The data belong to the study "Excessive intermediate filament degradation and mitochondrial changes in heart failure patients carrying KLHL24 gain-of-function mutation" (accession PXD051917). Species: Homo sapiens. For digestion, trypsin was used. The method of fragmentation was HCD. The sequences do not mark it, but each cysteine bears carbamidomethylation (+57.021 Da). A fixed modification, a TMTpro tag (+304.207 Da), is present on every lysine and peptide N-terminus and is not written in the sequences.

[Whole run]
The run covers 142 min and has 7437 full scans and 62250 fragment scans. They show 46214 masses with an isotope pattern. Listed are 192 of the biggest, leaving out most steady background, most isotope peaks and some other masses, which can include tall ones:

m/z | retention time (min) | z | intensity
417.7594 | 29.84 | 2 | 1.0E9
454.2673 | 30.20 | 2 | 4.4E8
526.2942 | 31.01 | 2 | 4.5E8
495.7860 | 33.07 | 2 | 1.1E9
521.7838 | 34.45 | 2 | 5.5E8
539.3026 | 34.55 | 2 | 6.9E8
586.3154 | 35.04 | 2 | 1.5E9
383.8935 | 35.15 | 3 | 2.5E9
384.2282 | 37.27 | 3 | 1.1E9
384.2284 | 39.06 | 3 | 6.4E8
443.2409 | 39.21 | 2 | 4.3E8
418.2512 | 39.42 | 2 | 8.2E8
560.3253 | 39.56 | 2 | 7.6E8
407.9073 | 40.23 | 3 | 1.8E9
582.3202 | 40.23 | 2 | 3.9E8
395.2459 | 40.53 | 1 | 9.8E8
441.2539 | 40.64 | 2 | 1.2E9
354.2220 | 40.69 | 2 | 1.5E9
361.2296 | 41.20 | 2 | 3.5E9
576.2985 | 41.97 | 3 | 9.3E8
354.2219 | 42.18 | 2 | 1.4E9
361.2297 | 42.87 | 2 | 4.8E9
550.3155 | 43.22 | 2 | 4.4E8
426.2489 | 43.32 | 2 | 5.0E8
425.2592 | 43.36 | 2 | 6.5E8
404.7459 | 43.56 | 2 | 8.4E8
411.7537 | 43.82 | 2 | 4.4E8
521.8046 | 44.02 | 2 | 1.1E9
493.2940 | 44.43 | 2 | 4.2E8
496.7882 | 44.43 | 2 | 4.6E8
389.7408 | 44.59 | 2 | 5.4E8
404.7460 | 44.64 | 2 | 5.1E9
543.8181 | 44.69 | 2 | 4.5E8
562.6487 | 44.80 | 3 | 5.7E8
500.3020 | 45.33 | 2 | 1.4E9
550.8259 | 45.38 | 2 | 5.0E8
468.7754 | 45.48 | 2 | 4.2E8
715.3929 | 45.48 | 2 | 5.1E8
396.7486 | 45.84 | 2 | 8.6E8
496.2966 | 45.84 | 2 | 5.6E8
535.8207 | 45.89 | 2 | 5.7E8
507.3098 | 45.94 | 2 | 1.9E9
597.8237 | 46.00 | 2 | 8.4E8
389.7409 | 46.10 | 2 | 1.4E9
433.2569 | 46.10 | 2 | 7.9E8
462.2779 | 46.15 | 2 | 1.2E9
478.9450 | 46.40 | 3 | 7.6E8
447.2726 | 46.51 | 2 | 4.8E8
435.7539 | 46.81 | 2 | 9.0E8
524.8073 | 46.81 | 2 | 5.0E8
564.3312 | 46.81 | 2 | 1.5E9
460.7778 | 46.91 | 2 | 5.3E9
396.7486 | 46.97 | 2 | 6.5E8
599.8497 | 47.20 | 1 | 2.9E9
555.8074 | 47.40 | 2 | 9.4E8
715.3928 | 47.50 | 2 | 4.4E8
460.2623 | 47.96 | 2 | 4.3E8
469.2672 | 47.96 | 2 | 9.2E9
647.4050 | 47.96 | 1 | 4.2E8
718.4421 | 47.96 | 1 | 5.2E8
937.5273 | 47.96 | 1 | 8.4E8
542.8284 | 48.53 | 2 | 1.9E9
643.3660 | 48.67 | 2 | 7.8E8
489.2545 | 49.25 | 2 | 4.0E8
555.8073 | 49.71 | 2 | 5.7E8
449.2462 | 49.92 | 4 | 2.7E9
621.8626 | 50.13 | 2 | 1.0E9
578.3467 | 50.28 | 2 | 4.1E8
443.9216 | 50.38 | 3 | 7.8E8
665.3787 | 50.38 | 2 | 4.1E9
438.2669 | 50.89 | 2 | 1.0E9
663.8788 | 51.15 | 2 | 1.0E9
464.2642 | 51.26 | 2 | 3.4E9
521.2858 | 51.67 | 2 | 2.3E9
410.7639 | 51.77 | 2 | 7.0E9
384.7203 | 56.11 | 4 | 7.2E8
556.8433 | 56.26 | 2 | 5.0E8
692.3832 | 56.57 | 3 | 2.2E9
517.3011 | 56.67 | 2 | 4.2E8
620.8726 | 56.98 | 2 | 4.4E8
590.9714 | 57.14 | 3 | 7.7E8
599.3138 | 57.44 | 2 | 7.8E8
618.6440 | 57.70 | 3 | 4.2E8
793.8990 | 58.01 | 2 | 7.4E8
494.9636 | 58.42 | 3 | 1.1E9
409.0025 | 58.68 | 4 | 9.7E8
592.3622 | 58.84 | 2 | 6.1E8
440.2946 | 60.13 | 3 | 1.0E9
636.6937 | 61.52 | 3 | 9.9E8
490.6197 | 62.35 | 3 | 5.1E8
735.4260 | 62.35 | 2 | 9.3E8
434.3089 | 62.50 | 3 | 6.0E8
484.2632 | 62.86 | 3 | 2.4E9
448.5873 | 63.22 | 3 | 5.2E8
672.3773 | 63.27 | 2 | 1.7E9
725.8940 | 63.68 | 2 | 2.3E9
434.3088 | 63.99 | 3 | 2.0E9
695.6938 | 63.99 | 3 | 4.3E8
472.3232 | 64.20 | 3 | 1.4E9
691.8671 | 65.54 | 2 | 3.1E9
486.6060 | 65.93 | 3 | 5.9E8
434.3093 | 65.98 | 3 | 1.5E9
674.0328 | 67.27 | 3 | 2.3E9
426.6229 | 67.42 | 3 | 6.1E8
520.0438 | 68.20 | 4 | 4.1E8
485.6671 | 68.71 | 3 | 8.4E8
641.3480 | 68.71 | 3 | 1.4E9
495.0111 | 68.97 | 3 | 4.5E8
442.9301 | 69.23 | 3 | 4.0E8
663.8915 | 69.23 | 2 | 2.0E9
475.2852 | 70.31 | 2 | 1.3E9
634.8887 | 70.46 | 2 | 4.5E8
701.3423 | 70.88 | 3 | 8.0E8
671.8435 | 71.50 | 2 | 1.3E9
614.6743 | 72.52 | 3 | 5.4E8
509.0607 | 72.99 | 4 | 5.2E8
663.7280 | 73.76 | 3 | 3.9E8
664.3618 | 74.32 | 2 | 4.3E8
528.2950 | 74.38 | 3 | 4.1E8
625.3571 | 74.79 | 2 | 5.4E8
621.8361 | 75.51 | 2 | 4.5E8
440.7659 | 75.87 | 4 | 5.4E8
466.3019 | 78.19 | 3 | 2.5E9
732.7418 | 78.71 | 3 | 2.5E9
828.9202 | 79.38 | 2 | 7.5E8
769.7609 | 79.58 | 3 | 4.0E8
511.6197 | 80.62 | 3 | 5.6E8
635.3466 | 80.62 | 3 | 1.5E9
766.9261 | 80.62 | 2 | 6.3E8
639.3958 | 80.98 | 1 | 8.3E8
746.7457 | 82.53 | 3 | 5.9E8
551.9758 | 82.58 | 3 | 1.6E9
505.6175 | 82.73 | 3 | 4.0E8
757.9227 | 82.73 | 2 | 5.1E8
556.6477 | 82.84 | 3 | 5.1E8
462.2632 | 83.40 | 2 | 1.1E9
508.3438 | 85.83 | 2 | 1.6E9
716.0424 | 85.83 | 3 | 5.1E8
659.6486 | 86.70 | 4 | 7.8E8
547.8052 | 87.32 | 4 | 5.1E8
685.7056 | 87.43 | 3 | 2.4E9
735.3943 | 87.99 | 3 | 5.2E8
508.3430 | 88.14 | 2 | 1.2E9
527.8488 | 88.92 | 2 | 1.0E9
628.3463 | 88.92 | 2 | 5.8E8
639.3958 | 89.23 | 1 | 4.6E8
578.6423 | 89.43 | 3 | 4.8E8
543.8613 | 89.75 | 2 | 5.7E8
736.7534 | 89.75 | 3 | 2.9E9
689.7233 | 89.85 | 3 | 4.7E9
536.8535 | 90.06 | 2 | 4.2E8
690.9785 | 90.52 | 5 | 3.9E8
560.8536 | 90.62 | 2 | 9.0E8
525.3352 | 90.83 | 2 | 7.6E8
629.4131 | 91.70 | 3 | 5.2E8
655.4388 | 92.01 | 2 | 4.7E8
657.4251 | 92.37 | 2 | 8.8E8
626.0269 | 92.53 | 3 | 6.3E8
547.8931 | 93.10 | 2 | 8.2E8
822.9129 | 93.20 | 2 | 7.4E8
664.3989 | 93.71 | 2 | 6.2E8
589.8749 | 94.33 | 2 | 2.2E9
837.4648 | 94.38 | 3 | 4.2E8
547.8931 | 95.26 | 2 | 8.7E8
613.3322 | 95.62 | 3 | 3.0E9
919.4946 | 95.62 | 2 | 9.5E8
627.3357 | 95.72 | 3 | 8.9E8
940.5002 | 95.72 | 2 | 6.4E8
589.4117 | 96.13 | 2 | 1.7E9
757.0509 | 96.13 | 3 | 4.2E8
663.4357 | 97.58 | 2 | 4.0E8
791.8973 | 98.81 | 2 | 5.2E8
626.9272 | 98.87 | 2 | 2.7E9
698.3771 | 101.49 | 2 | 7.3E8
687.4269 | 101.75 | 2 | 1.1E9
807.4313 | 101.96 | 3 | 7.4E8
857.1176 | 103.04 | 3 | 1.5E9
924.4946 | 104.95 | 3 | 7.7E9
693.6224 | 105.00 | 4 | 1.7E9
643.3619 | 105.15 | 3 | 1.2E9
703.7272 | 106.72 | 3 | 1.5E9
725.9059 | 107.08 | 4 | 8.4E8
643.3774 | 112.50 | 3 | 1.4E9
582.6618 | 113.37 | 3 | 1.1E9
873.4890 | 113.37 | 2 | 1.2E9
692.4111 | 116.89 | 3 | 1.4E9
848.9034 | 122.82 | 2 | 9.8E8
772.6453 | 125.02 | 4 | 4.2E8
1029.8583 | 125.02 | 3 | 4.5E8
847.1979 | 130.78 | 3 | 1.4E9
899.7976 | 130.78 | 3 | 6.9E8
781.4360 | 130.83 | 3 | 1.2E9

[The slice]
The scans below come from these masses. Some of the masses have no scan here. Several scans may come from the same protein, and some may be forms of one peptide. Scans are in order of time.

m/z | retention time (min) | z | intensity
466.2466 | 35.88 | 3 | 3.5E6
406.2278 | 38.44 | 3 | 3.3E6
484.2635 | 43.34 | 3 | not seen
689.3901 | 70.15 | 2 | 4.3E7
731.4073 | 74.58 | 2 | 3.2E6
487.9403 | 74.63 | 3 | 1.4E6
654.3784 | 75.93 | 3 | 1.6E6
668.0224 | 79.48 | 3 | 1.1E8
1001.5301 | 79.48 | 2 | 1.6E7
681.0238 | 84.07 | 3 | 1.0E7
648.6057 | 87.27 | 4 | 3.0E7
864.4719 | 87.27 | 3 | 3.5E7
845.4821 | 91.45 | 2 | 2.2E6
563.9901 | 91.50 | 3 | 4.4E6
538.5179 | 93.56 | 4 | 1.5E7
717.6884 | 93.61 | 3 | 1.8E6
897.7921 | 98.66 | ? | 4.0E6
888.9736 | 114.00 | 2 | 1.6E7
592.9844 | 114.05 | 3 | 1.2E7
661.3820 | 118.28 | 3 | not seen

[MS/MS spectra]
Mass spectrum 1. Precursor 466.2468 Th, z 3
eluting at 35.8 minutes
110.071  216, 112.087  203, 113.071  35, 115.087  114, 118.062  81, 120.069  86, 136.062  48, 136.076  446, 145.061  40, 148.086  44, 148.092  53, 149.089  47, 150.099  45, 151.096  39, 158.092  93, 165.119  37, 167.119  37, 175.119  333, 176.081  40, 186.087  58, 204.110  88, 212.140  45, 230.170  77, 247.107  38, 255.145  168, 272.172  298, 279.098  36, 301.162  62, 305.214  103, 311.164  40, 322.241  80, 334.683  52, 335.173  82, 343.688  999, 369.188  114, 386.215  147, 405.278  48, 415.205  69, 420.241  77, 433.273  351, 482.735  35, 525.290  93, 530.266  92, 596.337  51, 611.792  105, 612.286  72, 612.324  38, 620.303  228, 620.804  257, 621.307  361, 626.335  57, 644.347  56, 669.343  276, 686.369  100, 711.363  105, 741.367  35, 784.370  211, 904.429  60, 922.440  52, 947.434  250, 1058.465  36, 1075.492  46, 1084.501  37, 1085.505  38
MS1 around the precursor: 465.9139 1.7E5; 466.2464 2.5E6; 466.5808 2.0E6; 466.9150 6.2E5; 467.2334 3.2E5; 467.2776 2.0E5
Identified fragments: {"immonium R-NH3": 112.09, "immonium Y": 136.08, "int. GS": 145.06, "y1-NH3": 158.09, "y1": 175.12, "y2-NH3": 255.15, "y2": 272.17, "int. YD": 279.10, "int. GSR": 301.16, "cleaved tag": 305.21, "y6-H2O++": 334.68, "y6-NH3++": 335.17, "y6++": 343.69, "y3-NH3": 369.19, "y3": 386.22, "a1": 405.28, "int. GSRN": 415.21, "b1": 433.27, "y8++": 482.74, "y4-NH3": 525.29, "b2": 596.34, "y5-NH3": 612.32, "y6-NH3": 669.34, "y6": 686.37, "b3": 711.36, "y7-NH3": 784.37, "y8-NH3": 947.43}
Peptide call: QYDGSRNPR, 99%
Protein: Membrane-associated progesterone receptor component 2 (PGRMC2, O15173)

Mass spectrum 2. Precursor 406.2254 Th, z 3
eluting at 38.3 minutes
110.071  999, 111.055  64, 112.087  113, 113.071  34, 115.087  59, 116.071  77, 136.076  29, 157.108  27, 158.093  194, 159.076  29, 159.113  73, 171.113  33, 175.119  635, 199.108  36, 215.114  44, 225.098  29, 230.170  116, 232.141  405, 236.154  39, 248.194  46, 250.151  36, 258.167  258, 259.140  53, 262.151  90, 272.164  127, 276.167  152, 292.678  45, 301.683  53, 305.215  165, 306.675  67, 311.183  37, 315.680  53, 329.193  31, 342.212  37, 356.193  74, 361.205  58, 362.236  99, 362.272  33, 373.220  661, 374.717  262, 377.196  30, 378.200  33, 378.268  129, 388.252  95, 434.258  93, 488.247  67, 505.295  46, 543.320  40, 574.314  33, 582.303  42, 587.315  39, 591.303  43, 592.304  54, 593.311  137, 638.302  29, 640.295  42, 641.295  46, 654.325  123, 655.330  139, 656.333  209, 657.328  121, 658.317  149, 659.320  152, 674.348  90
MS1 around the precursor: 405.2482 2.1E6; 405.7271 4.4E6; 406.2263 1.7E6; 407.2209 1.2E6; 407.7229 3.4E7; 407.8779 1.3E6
Identified fragments: {"immonium H": 110.07, "immonium R-NH3": 112.09, "y1-H2O": 157.11, "y1-NH3": 158.09, "int. PT-CO": 171.11, "y1": 175.12, "int. PT": 199.11, "int. HS": 225.10, "y2-NH3": 259.14, "b2++": 272.16, "y2": 276.17, "cleaved tag": 305.22, "b3-H2O++": 306.68, "b3++": 315.68, "y3-NH3": 356.19, "y3": 373.22, "a1": 378.27, "y4": 488.25, "b2": 543.32, "y5": 587.32, "y6-H2O": 656.33, "y6": 674.35}
Peptide call: THSVDPTR, 99%
Protein: Palmitoyltransferase ZDHHC17 (ZDHHC17, Q8IUH5)

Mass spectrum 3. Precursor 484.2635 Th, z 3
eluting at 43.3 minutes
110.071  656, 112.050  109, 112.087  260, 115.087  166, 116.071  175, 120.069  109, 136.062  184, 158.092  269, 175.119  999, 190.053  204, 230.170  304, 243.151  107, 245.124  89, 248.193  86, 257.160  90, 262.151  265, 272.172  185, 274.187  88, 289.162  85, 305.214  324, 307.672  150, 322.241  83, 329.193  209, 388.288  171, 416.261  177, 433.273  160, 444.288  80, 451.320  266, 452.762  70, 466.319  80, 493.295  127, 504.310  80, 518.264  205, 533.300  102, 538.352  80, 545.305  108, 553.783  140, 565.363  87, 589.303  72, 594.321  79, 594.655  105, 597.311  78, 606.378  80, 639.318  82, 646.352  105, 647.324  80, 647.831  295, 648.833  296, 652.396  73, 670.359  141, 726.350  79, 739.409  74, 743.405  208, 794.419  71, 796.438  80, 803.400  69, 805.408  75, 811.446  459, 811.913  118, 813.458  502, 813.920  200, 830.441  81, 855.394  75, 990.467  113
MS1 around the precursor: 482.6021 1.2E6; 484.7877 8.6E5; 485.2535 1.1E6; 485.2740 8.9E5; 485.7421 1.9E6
Identified fragments: {"immonium R-NH3": 112.09, "y1-NH3": 158.09, "y1": 175.12, "y2-NH3": 257.16, "y2": 274.19, "cleaved tag": 305.21, "y4": 416.26, "b6++": 518.26, "y5": 545.31, "b7++": 553.78, "b8++": 589.30, "y6": 646.35, "y7": 743.41, "y8": 830.44, "y9": 990.47}
Peptide call: RCSPTEAAVR, 99%
Protein: Hyaluronan and proteoglycan link protein 1 (HAPLN1, P10915)

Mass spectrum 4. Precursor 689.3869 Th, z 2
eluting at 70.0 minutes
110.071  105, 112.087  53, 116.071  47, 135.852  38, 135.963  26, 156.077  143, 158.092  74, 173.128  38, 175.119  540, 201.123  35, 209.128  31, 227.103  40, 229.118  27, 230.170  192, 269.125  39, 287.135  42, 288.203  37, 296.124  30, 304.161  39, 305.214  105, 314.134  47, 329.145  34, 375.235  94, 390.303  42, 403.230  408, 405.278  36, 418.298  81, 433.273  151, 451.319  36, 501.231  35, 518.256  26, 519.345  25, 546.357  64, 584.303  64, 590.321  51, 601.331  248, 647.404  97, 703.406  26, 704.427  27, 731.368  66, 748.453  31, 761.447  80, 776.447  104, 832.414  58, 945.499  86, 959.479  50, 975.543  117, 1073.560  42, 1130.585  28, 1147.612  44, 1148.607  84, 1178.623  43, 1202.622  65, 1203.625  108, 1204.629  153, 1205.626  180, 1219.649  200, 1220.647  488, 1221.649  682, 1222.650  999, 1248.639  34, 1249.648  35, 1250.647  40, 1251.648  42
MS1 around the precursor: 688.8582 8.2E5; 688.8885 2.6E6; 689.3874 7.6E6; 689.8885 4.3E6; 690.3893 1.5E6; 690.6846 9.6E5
Identified fragments: {"immonium R-NH3": 112.09, "y1-NH3": 158.09, "y1": 175.12, "y2-NH3": 287.14, "y2": 304.16, "cleaved tag": 305.21, "int. GGVD": 329.15, "y3": 403.23, "a1": 405.28, "b1": 433.27, "y4-NH3": 501.23, "y4": 518.26, "b2": 546.36, "b3": 647.40, "b4": 704.43, "y7": 731.37, "b5": 761.45, "y8": 832.41, "y9": 945.50, "b7": 975.54}
Peptide call: QLTGGVDVER, 99%
Protein: Eukaryotic translation initiation factor 4 gamma 3 (EIF4G3, O43432)
Probable second peptide in the scan: LTQEPESIR, 2+, precursor 688.89. Ions: y2 288.20, y3 375.24, b2 519.35, y5 601.33, b4 776.45, y8 959.48

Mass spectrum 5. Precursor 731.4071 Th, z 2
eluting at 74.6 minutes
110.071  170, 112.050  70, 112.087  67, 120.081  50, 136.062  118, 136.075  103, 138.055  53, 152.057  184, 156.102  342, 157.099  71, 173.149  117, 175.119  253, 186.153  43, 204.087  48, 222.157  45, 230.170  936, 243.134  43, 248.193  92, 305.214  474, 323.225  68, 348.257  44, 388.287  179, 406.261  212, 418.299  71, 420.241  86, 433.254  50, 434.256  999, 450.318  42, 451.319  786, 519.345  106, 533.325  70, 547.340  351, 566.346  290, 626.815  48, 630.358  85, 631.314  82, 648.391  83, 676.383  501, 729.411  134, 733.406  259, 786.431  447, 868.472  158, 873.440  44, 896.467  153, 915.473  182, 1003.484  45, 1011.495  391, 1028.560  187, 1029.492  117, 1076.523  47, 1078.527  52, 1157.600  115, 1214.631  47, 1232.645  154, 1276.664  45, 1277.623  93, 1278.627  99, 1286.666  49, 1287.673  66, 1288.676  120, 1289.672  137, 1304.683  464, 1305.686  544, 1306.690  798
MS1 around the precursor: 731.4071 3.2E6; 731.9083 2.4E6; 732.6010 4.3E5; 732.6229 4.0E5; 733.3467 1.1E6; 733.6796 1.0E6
Identified fragments: {"immonium Y": 136.08, "int. LE": 243.13, "cleaved tag": 305.21, "a1": 406.26, "b1": 434.26, "y1": 451.32, "a2": 519.35, "b2": 547.34, "y2": 566.35, "a3": 648.39, "b3": 676.38, "y3": 729.41, "b4": 733.41, "y4": 786.43, "a5": 868.47, "b5": 896.47, "y5": 915.47, "b6": 1011.50, "y6": 1028.56}
Peptide call: ELEGYDK, 99%
Protein: Leucine-rich repeat-containing protein 57 (LRRC57, Q8N9N7)

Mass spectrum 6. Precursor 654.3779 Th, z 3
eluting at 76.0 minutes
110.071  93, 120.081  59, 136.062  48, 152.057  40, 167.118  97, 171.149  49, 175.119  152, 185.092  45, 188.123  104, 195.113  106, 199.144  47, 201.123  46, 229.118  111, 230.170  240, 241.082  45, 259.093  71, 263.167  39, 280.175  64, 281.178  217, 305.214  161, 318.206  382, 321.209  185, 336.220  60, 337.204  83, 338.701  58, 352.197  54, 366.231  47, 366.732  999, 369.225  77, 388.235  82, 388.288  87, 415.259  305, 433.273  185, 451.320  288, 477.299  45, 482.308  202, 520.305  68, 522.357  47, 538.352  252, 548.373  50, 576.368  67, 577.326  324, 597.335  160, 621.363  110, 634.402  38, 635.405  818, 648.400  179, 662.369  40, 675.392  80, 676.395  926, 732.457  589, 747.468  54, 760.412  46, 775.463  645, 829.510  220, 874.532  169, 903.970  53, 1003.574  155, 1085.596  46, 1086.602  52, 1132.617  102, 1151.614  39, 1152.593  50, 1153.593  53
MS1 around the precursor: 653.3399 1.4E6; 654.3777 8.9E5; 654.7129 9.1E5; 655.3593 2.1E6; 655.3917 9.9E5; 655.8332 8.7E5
Identified fragments: {"int. PP-CO": 167.12, "int. VV-CO": 171.15, "int. PS": 185.09, "int. PP": 195.11, "int. VV": 199.14, "int. VE-CO": 201.12, "int. VE": 229.12, "int. EE-H2O": 241.08, "int. EE": 259.09, "cleaved tag": 305.21, "y3++": 318.21, "y4++": 366.73, "y5++": 415.26, "b1": 433.27, "y1": 451.32, "b2": 520.31, "y2": 538.35, "b3": 577.33, "y3": 635.41, "a4": 648.40, "b4": 676.40, "y4": 732.46, "a5": 747.47, "b5": 775.46, "y5": 829.51, "b6": 874.53, "b7": 1003.57, "b8": 1132.62}
Peptide call: QSGVVVEEPPPSK, 99%
Protein: Cyclin-dependent kinase 12 (CDK12, Q9NYV4)

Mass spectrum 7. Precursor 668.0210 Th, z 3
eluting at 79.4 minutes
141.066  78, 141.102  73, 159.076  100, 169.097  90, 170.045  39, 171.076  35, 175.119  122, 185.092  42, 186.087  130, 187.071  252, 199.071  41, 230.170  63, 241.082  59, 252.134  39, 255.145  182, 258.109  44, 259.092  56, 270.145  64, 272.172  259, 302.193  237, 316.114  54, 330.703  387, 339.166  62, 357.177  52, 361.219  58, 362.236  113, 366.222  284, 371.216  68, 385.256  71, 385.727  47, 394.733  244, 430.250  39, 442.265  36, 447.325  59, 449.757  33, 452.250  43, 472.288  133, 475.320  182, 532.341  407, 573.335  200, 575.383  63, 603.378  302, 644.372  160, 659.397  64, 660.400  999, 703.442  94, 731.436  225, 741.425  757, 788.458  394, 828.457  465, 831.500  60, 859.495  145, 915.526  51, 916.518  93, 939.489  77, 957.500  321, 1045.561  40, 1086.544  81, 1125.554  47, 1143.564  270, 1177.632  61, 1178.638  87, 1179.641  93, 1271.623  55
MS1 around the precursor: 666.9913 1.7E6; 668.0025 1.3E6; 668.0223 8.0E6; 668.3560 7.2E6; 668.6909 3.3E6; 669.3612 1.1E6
Identified fragments: {"int. PA-CO": 141.10, "int. GE-CO": 159.08, "int. PA": 169.10, "y1": 175.12, "int. SP": 185.09, "int. GAG": 186.09, "int. GE": 187.07, "int. EE-H2O": 241.08, "int. PAT-H2O": 252.13, "y2-NH3": 255.15, "int. AGE": 258.11, "int. EE": 259.09, "int. PAT": 270.15, "y2": 272.17, "int. GEE": 316.11, "int. SPAT": 357.18, "b1": 362.24, "y7++": 371.22, "y3": 385.26, "a2": 447.33, "y4": 472.29, "b2": 475.32, "b3": 532.34, "y5": 573.34, "a4": 575.38, "b4": 603.38, "y6": 644.37, "b5": 660.40, "a6": 703.44, "b6": 731.44, "y7": 741.43, "b7": 788.46, "y8": 828.46, "a8": 831.50, "b8": 859.50, "b9": 916.52, "y9-H2O": 939.49, "y9": 957.50, "b10": 1045.56, "y10": 1086.54, "y11-H2O": 1125.55, "y11": 1143.56, "y13": 1271.62}
Peptide call: GLGAGAGAGEESPATSLPR, 99%
Protein: Membrane-associated progesterone receptor component 2 (PGRMC2, O15173)

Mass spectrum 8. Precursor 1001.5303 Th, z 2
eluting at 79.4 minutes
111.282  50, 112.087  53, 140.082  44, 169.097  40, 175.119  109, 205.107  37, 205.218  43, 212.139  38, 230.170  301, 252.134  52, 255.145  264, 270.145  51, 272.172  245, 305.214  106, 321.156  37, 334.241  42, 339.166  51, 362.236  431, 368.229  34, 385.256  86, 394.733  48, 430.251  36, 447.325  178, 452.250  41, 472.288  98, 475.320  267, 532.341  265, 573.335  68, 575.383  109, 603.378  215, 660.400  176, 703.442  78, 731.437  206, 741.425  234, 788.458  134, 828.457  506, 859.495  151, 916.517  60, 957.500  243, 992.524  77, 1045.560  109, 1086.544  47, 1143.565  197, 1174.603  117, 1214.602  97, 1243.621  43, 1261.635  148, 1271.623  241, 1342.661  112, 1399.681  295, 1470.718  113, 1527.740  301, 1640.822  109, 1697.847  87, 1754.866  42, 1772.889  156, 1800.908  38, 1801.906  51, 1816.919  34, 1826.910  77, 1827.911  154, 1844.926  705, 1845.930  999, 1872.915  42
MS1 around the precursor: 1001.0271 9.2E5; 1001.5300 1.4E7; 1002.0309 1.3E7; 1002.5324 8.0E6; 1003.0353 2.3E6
The same neutral mass as scan 7, in a different charge state and at about the same time. Recurring here: that scan's y4, y5, y7, y8, y9, y10, y11 and y13.
Identified fragments: {"immonium R-NH3": 112.09, "int. PA": 169.10, "y1": 175.12, "int. PAT-H2O": 252.13, "y2-NH3": 255.15, "int. PAT": 270.15, "y2": 272.17, "cleaved tag": 305.21, "a1": 334.24, "b1": 362.24, "y3-NH3": 368.23, "y3": 385.26, "a2": 447.33, "y4": 472.29, "b2": 475.32, "b3": 532.34, "y5": 573.34, "a4": 575.38, "b4": 603.38, "b5": 660.40, "a6": 703.44, "b6": 731.44, "y7": 741.43, "b7": 788.46, "y8": 828.46, "b8": 859.50, "b9": 916.52, "y9": 957.50, "precursor-H2O++": 992.52, "b10": 1045.56, "y10": 1086.54, "y11": 1143.57, "b11": 1174.60, "y12": 1214.60, "b12-H2O": 1243.62, "b12": 1261.64, "y13": 1271.62, "y14": 1342.66, "y15": 1399.68, "y16": 1470.72, "y17": 1527.74, "y18": 1640.82}
Peptide call: GLGAGAGAGEESPATSLPR, 99%
Protein: Membrane-associated progesterone receptor component 2 (PGRMC2, O15173)

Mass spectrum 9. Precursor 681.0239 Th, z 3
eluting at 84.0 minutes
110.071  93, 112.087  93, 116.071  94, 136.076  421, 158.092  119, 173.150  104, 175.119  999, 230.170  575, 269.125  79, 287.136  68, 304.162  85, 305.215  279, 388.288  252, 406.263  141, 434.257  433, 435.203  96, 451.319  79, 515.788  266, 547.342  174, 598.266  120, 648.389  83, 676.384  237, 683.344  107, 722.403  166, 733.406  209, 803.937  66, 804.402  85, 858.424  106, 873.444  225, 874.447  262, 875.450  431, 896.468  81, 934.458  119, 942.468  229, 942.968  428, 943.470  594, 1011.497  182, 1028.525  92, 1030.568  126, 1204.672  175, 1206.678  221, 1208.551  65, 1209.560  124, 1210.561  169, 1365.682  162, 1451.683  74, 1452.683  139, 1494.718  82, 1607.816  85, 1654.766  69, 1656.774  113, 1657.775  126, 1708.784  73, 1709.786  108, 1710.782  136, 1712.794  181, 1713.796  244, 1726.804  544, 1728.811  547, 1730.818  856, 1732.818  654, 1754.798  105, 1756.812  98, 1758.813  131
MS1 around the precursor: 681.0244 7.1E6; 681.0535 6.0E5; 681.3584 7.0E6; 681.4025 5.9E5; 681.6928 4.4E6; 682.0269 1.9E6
Compared with scan 5, the neutral mass is about 579.25 Da heavier. The peaks in common include that scan's b1, b2, b3, b4, b5 and b6. Moved by the same mass: that scan's y1 to 1030.57 (y5 here), y4 to 1365.68 (y8 here), y5 to 1494.72 (y9 here), y6 to 1607.82 (y10 here).
Identified fragments: {"immonium R-NH3": 112.09, "immonium Y": 136.08, "y1-NH3": 158.09, "y1": 175.12, "y2-NH3": 287.14, "y2": 304.16, "cleaved tag": 305.22, "a1": 406.26, "b1": 434.26, "y3": 435.20, "y5++": 515.79, "b2": 547.34, "y4": 598.27, "a3": 648.39, "b3": 676.38, "y8++": 683.34, "b7++": 722.40, "b4": 733.41, "b8++": 803.94, "y10++": 804.40, "b5": 896.47, "b6": 1011.50, "y5": 1030.57, "y8": 1365.68, "y9": 1494.72, "y10": 1607.82}
Peptide call: ELEGYDKYMER, 99%
Protein: Leucine-rich repeat-containing protein 57 (LRRC57, Q8N9N7)

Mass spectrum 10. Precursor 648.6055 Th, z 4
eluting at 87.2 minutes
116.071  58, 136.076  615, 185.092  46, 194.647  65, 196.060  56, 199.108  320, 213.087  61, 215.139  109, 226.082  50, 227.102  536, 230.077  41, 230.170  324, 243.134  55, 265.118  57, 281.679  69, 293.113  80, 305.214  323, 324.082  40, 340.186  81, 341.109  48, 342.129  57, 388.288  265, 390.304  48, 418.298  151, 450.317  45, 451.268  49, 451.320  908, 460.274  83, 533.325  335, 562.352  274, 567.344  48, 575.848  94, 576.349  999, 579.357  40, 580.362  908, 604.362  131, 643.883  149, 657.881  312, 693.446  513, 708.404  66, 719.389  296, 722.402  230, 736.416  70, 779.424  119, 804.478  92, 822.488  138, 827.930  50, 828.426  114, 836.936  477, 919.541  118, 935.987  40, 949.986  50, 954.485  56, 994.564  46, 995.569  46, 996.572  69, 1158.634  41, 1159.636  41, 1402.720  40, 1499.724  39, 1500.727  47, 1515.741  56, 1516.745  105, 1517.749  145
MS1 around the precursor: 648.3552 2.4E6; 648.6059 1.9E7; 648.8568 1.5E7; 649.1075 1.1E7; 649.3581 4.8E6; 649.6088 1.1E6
Identified fragments: {"immonium Y": 136.08, "int. DP-CO": 185.09, "int. PE-CO": 199.11, "int. DP": 213.09, "int. EL-CO": 215.14, "int. PE": 227.10, "int. ND": 230.08, "int. EL": 243.13, "int. YE-CO": 265.12, "y2-H2O++": 281.68, "int. YE": 293.11, "cleaved tag": 305.21, "int. PEL": 340.19, "int. DPE": 342.13, "a1": 390.30, "b1": 418.30, "y5-H2O++": 451.27, "y1": 451.32, "y5++": 460.27, "b2": 533.33, "y2-H2O": 562.35, "b5-H2O++": 567.34, "b5++": 576.35, "y2": 580.36, "b3": 604.36, "b6++": 657.88, "y3": 693.45, "b4": 719.39, "b7++": 722.40, "b8++": 779.42, "y4-H2O": 804.48, "y4": 822.49, "b9-H2O++": 827.93, "b9-NH3++": 828.43, "b9++": 836.94, "y5": 919.54, "b11++": 949.99}
Peptide call: LDADKYENDPELEK, 99%
Protein: Acireductone dioxygenase (ADI1, Q9BV57)

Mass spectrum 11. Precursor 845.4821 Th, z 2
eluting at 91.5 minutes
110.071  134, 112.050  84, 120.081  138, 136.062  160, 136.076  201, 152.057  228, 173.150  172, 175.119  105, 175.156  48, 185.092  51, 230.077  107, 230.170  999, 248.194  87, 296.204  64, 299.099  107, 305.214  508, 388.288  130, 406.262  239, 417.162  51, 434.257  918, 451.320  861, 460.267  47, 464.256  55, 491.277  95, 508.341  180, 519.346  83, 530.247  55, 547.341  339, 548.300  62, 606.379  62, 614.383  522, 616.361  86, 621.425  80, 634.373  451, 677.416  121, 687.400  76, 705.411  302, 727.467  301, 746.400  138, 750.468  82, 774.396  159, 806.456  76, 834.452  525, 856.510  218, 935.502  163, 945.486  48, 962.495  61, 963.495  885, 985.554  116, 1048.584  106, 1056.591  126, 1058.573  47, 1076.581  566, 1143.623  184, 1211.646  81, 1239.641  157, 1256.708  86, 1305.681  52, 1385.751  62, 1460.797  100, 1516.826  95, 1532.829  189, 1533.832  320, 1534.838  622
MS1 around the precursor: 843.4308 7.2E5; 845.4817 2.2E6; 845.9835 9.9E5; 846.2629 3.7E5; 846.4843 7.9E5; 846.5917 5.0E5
Identified fragments: {"immonium Y": 136.08, "cleaved tag": 305.21, "a1": 406.26, "int. SAEE": 417.16, "b1": 434.26, "y1": 451.32, "a2": 519.35, "b2": 547.34, "a3": 606.38, "y2": 614.38, "b3-H2O": 616.36, "b3": 634.37, "a4": 677.42, "b4-H2O": 687.40, "b4": 705.41, "y3": 727.47, "a5": 806.46, "b5": 834.45, "y4": 856.51, "a6": 935.50, "b6-H2O": 945.49, "b6": 963.50, "y5": 985.55, "a7": 1048.58, "y6": 1056.59, "b7-H2O": 1058.57, "b7": 1076.58, "y7": 1143.62, "a8": 1211.65, "b8": 1239.64, "y8": 1256.71}
Peptide call: ELSAEELYK, 99%
Protein: Eukaryotic translation initiation factor 4 gamma 3 (EIF4G3, O43432)

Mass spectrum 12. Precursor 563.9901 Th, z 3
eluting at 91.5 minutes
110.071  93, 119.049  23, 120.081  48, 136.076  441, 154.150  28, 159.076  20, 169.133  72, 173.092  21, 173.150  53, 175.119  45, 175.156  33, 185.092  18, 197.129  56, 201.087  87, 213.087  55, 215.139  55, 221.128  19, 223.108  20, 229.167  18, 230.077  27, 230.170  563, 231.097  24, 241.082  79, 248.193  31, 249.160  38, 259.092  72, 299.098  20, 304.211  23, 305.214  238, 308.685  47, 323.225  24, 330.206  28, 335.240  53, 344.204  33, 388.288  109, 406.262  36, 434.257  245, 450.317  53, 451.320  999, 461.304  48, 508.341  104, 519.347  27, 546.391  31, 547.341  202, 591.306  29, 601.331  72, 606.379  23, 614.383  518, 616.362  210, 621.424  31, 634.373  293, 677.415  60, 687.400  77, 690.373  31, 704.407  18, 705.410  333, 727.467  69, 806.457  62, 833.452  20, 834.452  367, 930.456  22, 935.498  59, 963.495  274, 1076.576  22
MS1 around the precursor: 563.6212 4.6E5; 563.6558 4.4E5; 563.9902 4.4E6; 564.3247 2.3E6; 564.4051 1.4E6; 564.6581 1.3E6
Same neutral mass as scan 11, at another charge and at about the same time. The peaks in common include that scan's b3, b4, b5, b6, b7, y1, y2 and y3.
Identified fragments: {"immonium Y": 136.08, "int. SA": 159.08, "int. AE-CO": 173.09, "int. AE": 201.09, "int. EE-CO": 231.10, "int. EE-H2O": 241.08, "int. EE": 259.09, "cleaved tag": 305.21, "a1": 406.26, "b1": 434.26, "y1": 451.32, "a2": 519.35, "b2": 547.34, "a3": 606.38, "y2": 614.38, "b3-H2O": 616.36, "b3": 634.37, "a4": 677.42, "b4-H2O": 687.40, "b4": 705.41, "y3": 727.47, "a5": 806.46, "b5": 834.45, "a6": 935.50, "b6": 963.50, "b7": 1076.58}
Peptide call: ELSAEELYK, 99%
Protein: Eukaryotic translation initiation factor 4 gamma 3 (EIF4G3, O43432)

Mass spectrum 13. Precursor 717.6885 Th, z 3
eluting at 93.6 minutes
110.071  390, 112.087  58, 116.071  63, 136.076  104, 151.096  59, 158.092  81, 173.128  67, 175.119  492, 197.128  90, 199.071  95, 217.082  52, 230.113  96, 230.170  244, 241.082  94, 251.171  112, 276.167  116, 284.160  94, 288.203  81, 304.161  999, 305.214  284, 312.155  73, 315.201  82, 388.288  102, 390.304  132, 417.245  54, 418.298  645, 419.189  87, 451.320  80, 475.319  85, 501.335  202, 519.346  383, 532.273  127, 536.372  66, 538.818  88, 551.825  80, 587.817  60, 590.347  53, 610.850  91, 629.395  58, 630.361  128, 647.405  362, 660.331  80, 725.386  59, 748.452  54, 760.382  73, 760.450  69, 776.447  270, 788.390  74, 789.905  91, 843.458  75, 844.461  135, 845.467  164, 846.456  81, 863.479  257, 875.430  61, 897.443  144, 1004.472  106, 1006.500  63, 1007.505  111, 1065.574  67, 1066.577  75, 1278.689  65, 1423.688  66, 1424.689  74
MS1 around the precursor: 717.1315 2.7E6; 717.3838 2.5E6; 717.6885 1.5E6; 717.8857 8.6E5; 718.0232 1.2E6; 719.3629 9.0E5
Identified fragments: {"immonium H": 110.07, "immonium R-NH3": 112.09, "immonium Y": 136.08, "y1-NH3": 158.09, "y1": 175.12, "y2": 288.20, "cleaved tag": 305.21, "y3": 417.25, "y4": 532.27, "y6": 760.38, "b4": 875.43, "y7": 897.44, "b5": 1004.47}
Peptide call: MFYEEHLHLDDEIR, 99%
Protein: Acireductone dioxygenase (ADI1, Q9BV57)

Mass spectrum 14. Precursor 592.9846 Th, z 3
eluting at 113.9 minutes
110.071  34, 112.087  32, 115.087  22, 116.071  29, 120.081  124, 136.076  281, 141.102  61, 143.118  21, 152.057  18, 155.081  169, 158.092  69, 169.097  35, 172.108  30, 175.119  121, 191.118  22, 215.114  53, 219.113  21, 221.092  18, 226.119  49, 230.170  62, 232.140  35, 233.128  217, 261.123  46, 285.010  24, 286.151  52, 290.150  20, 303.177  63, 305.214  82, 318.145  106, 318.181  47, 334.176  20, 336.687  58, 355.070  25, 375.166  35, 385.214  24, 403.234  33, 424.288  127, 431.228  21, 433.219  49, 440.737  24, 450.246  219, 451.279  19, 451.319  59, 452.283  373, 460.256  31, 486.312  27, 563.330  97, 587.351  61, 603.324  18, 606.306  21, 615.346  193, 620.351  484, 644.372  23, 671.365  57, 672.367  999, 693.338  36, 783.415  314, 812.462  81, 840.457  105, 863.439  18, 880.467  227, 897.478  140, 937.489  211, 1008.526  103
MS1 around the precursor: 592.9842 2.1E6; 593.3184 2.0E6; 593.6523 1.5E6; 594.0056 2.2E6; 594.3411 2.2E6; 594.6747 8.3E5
Identified fragments: {"immonium R-NH3": 112.09, "immonium F": 120.08, "immonium Y": 136.08, "int. PA-CO": 141.10, "int. GP": 155.08, "y1-NH3": 158.09, "int. PA": 169.10, "y1": 175.12, "int. FA-CO": 191.12, "y2-NH3": 215.11, "int. FA": 219.11, "int. YG": 221.09, "int. GPA": 226.12, "y2": 232.14, "int. PY-CO": 233.13, "int. PY": 261.12, "y3-NH3": 286.15, "y3": 303.18, "cleaved tag": 305.21, "int. YGP": 318.15, "int. GIF": 318.18, "int. YGI": 334.18, "int. GPYG": 375.17, "a1": 424.29, "int. PYGI": 431.23, "y4-NH3": 433.22, "y8++": 440.74, "y4": 450.25, "b1": 452.28, "y5": 563.33, "a2": 587.35, "y6-NH3": 603.32, "b2": 615.35, "y6": 620.35, "a3": 644.37, "b3": 672.37, "y7": 783.42, "a5": 812.46, "b5": 840.46, "y8-NH3": 863.44, "y8": 880.47, "b6": 897.48, "y9": 937.49, "y10": 1008.53}
Peptide call: FYGPAGPYGIFAGR, 99%
Protein: Membrane-associated progesterone receptor component 2 (PGRMC2, O15173)

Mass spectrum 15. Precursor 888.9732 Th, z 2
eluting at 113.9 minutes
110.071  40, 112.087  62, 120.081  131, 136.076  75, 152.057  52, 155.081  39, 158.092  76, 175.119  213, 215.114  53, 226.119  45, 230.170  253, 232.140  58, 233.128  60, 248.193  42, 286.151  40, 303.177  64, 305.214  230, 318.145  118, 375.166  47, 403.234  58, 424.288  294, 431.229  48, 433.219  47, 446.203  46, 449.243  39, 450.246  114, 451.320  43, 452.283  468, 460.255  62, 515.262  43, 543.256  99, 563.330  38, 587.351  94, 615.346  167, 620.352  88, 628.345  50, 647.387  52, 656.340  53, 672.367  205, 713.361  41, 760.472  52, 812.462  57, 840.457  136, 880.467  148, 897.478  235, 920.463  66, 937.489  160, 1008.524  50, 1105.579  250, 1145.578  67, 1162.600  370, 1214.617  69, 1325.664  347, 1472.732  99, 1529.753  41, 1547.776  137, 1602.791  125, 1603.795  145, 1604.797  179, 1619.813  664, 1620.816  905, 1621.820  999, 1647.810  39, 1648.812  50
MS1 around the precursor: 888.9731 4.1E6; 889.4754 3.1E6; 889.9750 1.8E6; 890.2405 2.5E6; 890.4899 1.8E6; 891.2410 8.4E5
The same neutral mass as scan 14, in a different charge state and at about the same time. The peaks in common include scan 14's y2, y3, y4, y5, y6, y8, y9 and y10.
Identified fragments: {"immonium R-NH3": 112.09, "immonium F": 120.08, "immonium Y": 136.08, "int. GP": 155.08, "y1-NH3": 158.09, "y1": 175.12, "y2-NH3": 215.11, "int. GPA": 226.12, "y2": 232.14, "y3-NH3": 286.15, "y3": 303.18, "cleaved tag": 305.21, "int. YGP": 318.15, "int. GPYG": 375.17, "a1": 424.29, "int. PYGI": 431.23, "y4-NH3": 433.22, "y4": 450.25, "b1": 452.28, "int. PAGPYG": 543.26, "y5": 563.33, "a2": 587.35, "b2": 615.35, "y6": 620.35, "b3": 672.37, "a5": 812.46, "b5": 840.46, "y8": 880.47, "b6": 897.48, "y9-NH3": 920.46, "y9": 937.49, "y10": 1008.52, "y11": 1105.58, "y12-NH3": 1145.58, "y12": 1162.60, "b9": 1214.62, "y13": 1325.66}
Peptide call: FYGPAGPYGIFAGR, 99%
Protein: Membrane-associated progesterone receptor component 2 (PGRMC2, O15173)

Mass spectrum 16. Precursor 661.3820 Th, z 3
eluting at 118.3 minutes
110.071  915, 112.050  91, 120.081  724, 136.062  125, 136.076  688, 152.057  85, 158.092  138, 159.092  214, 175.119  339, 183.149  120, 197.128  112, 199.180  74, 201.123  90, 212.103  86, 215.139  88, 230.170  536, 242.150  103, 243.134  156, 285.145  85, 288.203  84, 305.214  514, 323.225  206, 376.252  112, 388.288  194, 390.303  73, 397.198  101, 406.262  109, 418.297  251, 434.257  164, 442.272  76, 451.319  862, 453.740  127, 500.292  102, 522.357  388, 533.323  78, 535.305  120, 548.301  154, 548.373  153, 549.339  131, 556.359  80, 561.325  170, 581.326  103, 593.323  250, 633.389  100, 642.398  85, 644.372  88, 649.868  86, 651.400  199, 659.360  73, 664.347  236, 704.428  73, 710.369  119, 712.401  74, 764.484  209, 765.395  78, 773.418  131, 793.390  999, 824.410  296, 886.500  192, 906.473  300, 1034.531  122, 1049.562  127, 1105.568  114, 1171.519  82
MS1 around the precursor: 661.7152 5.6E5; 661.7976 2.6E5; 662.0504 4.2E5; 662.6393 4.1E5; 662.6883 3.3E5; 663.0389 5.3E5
Identified fragments: {"cleaved tag": 305.21, "b1": 406.26, "y1": 451.32, "y2": 522.36, "b2": 535.31, "y3-H2O": 633.39, "y3": 651.40, "b3": 664.35, "y4": 764.48, "a4": 765.40, "b4": 793.39, "b5": 906.47, "b6": 1034.53, "b7": 1105.57}
Peptide call: TEEELQAILEAK, 99%
Protein: Suppressor of SWI4 1 homolog (PPAN, Q9NQ55)

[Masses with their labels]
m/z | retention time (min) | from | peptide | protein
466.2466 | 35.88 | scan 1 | QYDGSRNPR | PGRMC2
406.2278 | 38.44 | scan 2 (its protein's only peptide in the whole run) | THSVDPTR | ZDHHC17 (rests on one peptide)
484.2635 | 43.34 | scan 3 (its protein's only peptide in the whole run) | RCSPTEAAVR | HAPLN1 (rests on one peptide)
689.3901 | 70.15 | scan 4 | QLTGGVDVER | EIF4G3
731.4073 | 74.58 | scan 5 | ELEGYDK | LRRC57
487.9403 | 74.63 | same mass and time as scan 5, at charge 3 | ELEGYDK | LRRC57
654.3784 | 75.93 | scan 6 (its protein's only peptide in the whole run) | QSGVVVEEPPPSK | CDK12 (rests on one peptide)
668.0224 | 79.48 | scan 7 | GLGAGAGAGEESPATSLPR | PGRMC2
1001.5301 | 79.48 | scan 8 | GLGAGAGAGEESPATSLPR | PGRMC2
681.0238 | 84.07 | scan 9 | ELEGYDKYMER | LRRC57
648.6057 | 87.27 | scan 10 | LDADKYENDPELEK | ADI1
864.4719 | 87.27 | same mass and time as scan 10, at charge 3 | LDADKYENDPELEK | ADI1
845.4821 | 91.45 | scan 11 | ELSAEELYK | EIF4G3
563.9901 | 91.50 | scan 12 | ELSAEELYK | EIF4G3
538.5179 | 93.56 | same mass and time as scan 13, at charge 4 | MFYEEHLHLDDEIR | ADI1
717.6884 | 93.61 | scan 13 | MFYEEHLHLDDEIR | ADI1
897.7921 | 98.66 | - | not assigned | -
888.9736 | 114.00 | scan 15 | FYGPAGPYGIFAGR | PGRMC2
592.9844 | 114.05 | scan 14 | FYGPAGPYGIFAGR | PGRMC2
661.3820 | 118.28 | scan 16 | TEEELQAILEAK | PPAN

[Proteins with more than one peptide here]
- Scans 1, 7, 8, 14 and 15: 3 peptides of Membrane-associated progesterone receptor component 2 (PGRMC2, O15173). These scans cover residues 79-97, 110-118 and 136-149 of its 223 residues.
- Scans 4, 11 and 12: 2 peptides of Eukaryotic translation initiation factor 4 gamma 3 (EIF4G3, O43432). These scans cover residues 1179-1188 and 1420-1428 of its 1585 residues.
- Scans 5 and 9: 2 peptides of Leucine-rich repeat-containing protein 57 (LRRC57, Q8N9N7). These scans cover residues 220-230 of its 239 residues.
- Scans 10 and 13: 2 peptides of Acireductone dioxygenase (ADI1, Q9BV57). These scans cover residues 41-54 and 83-96 of its 179 residues.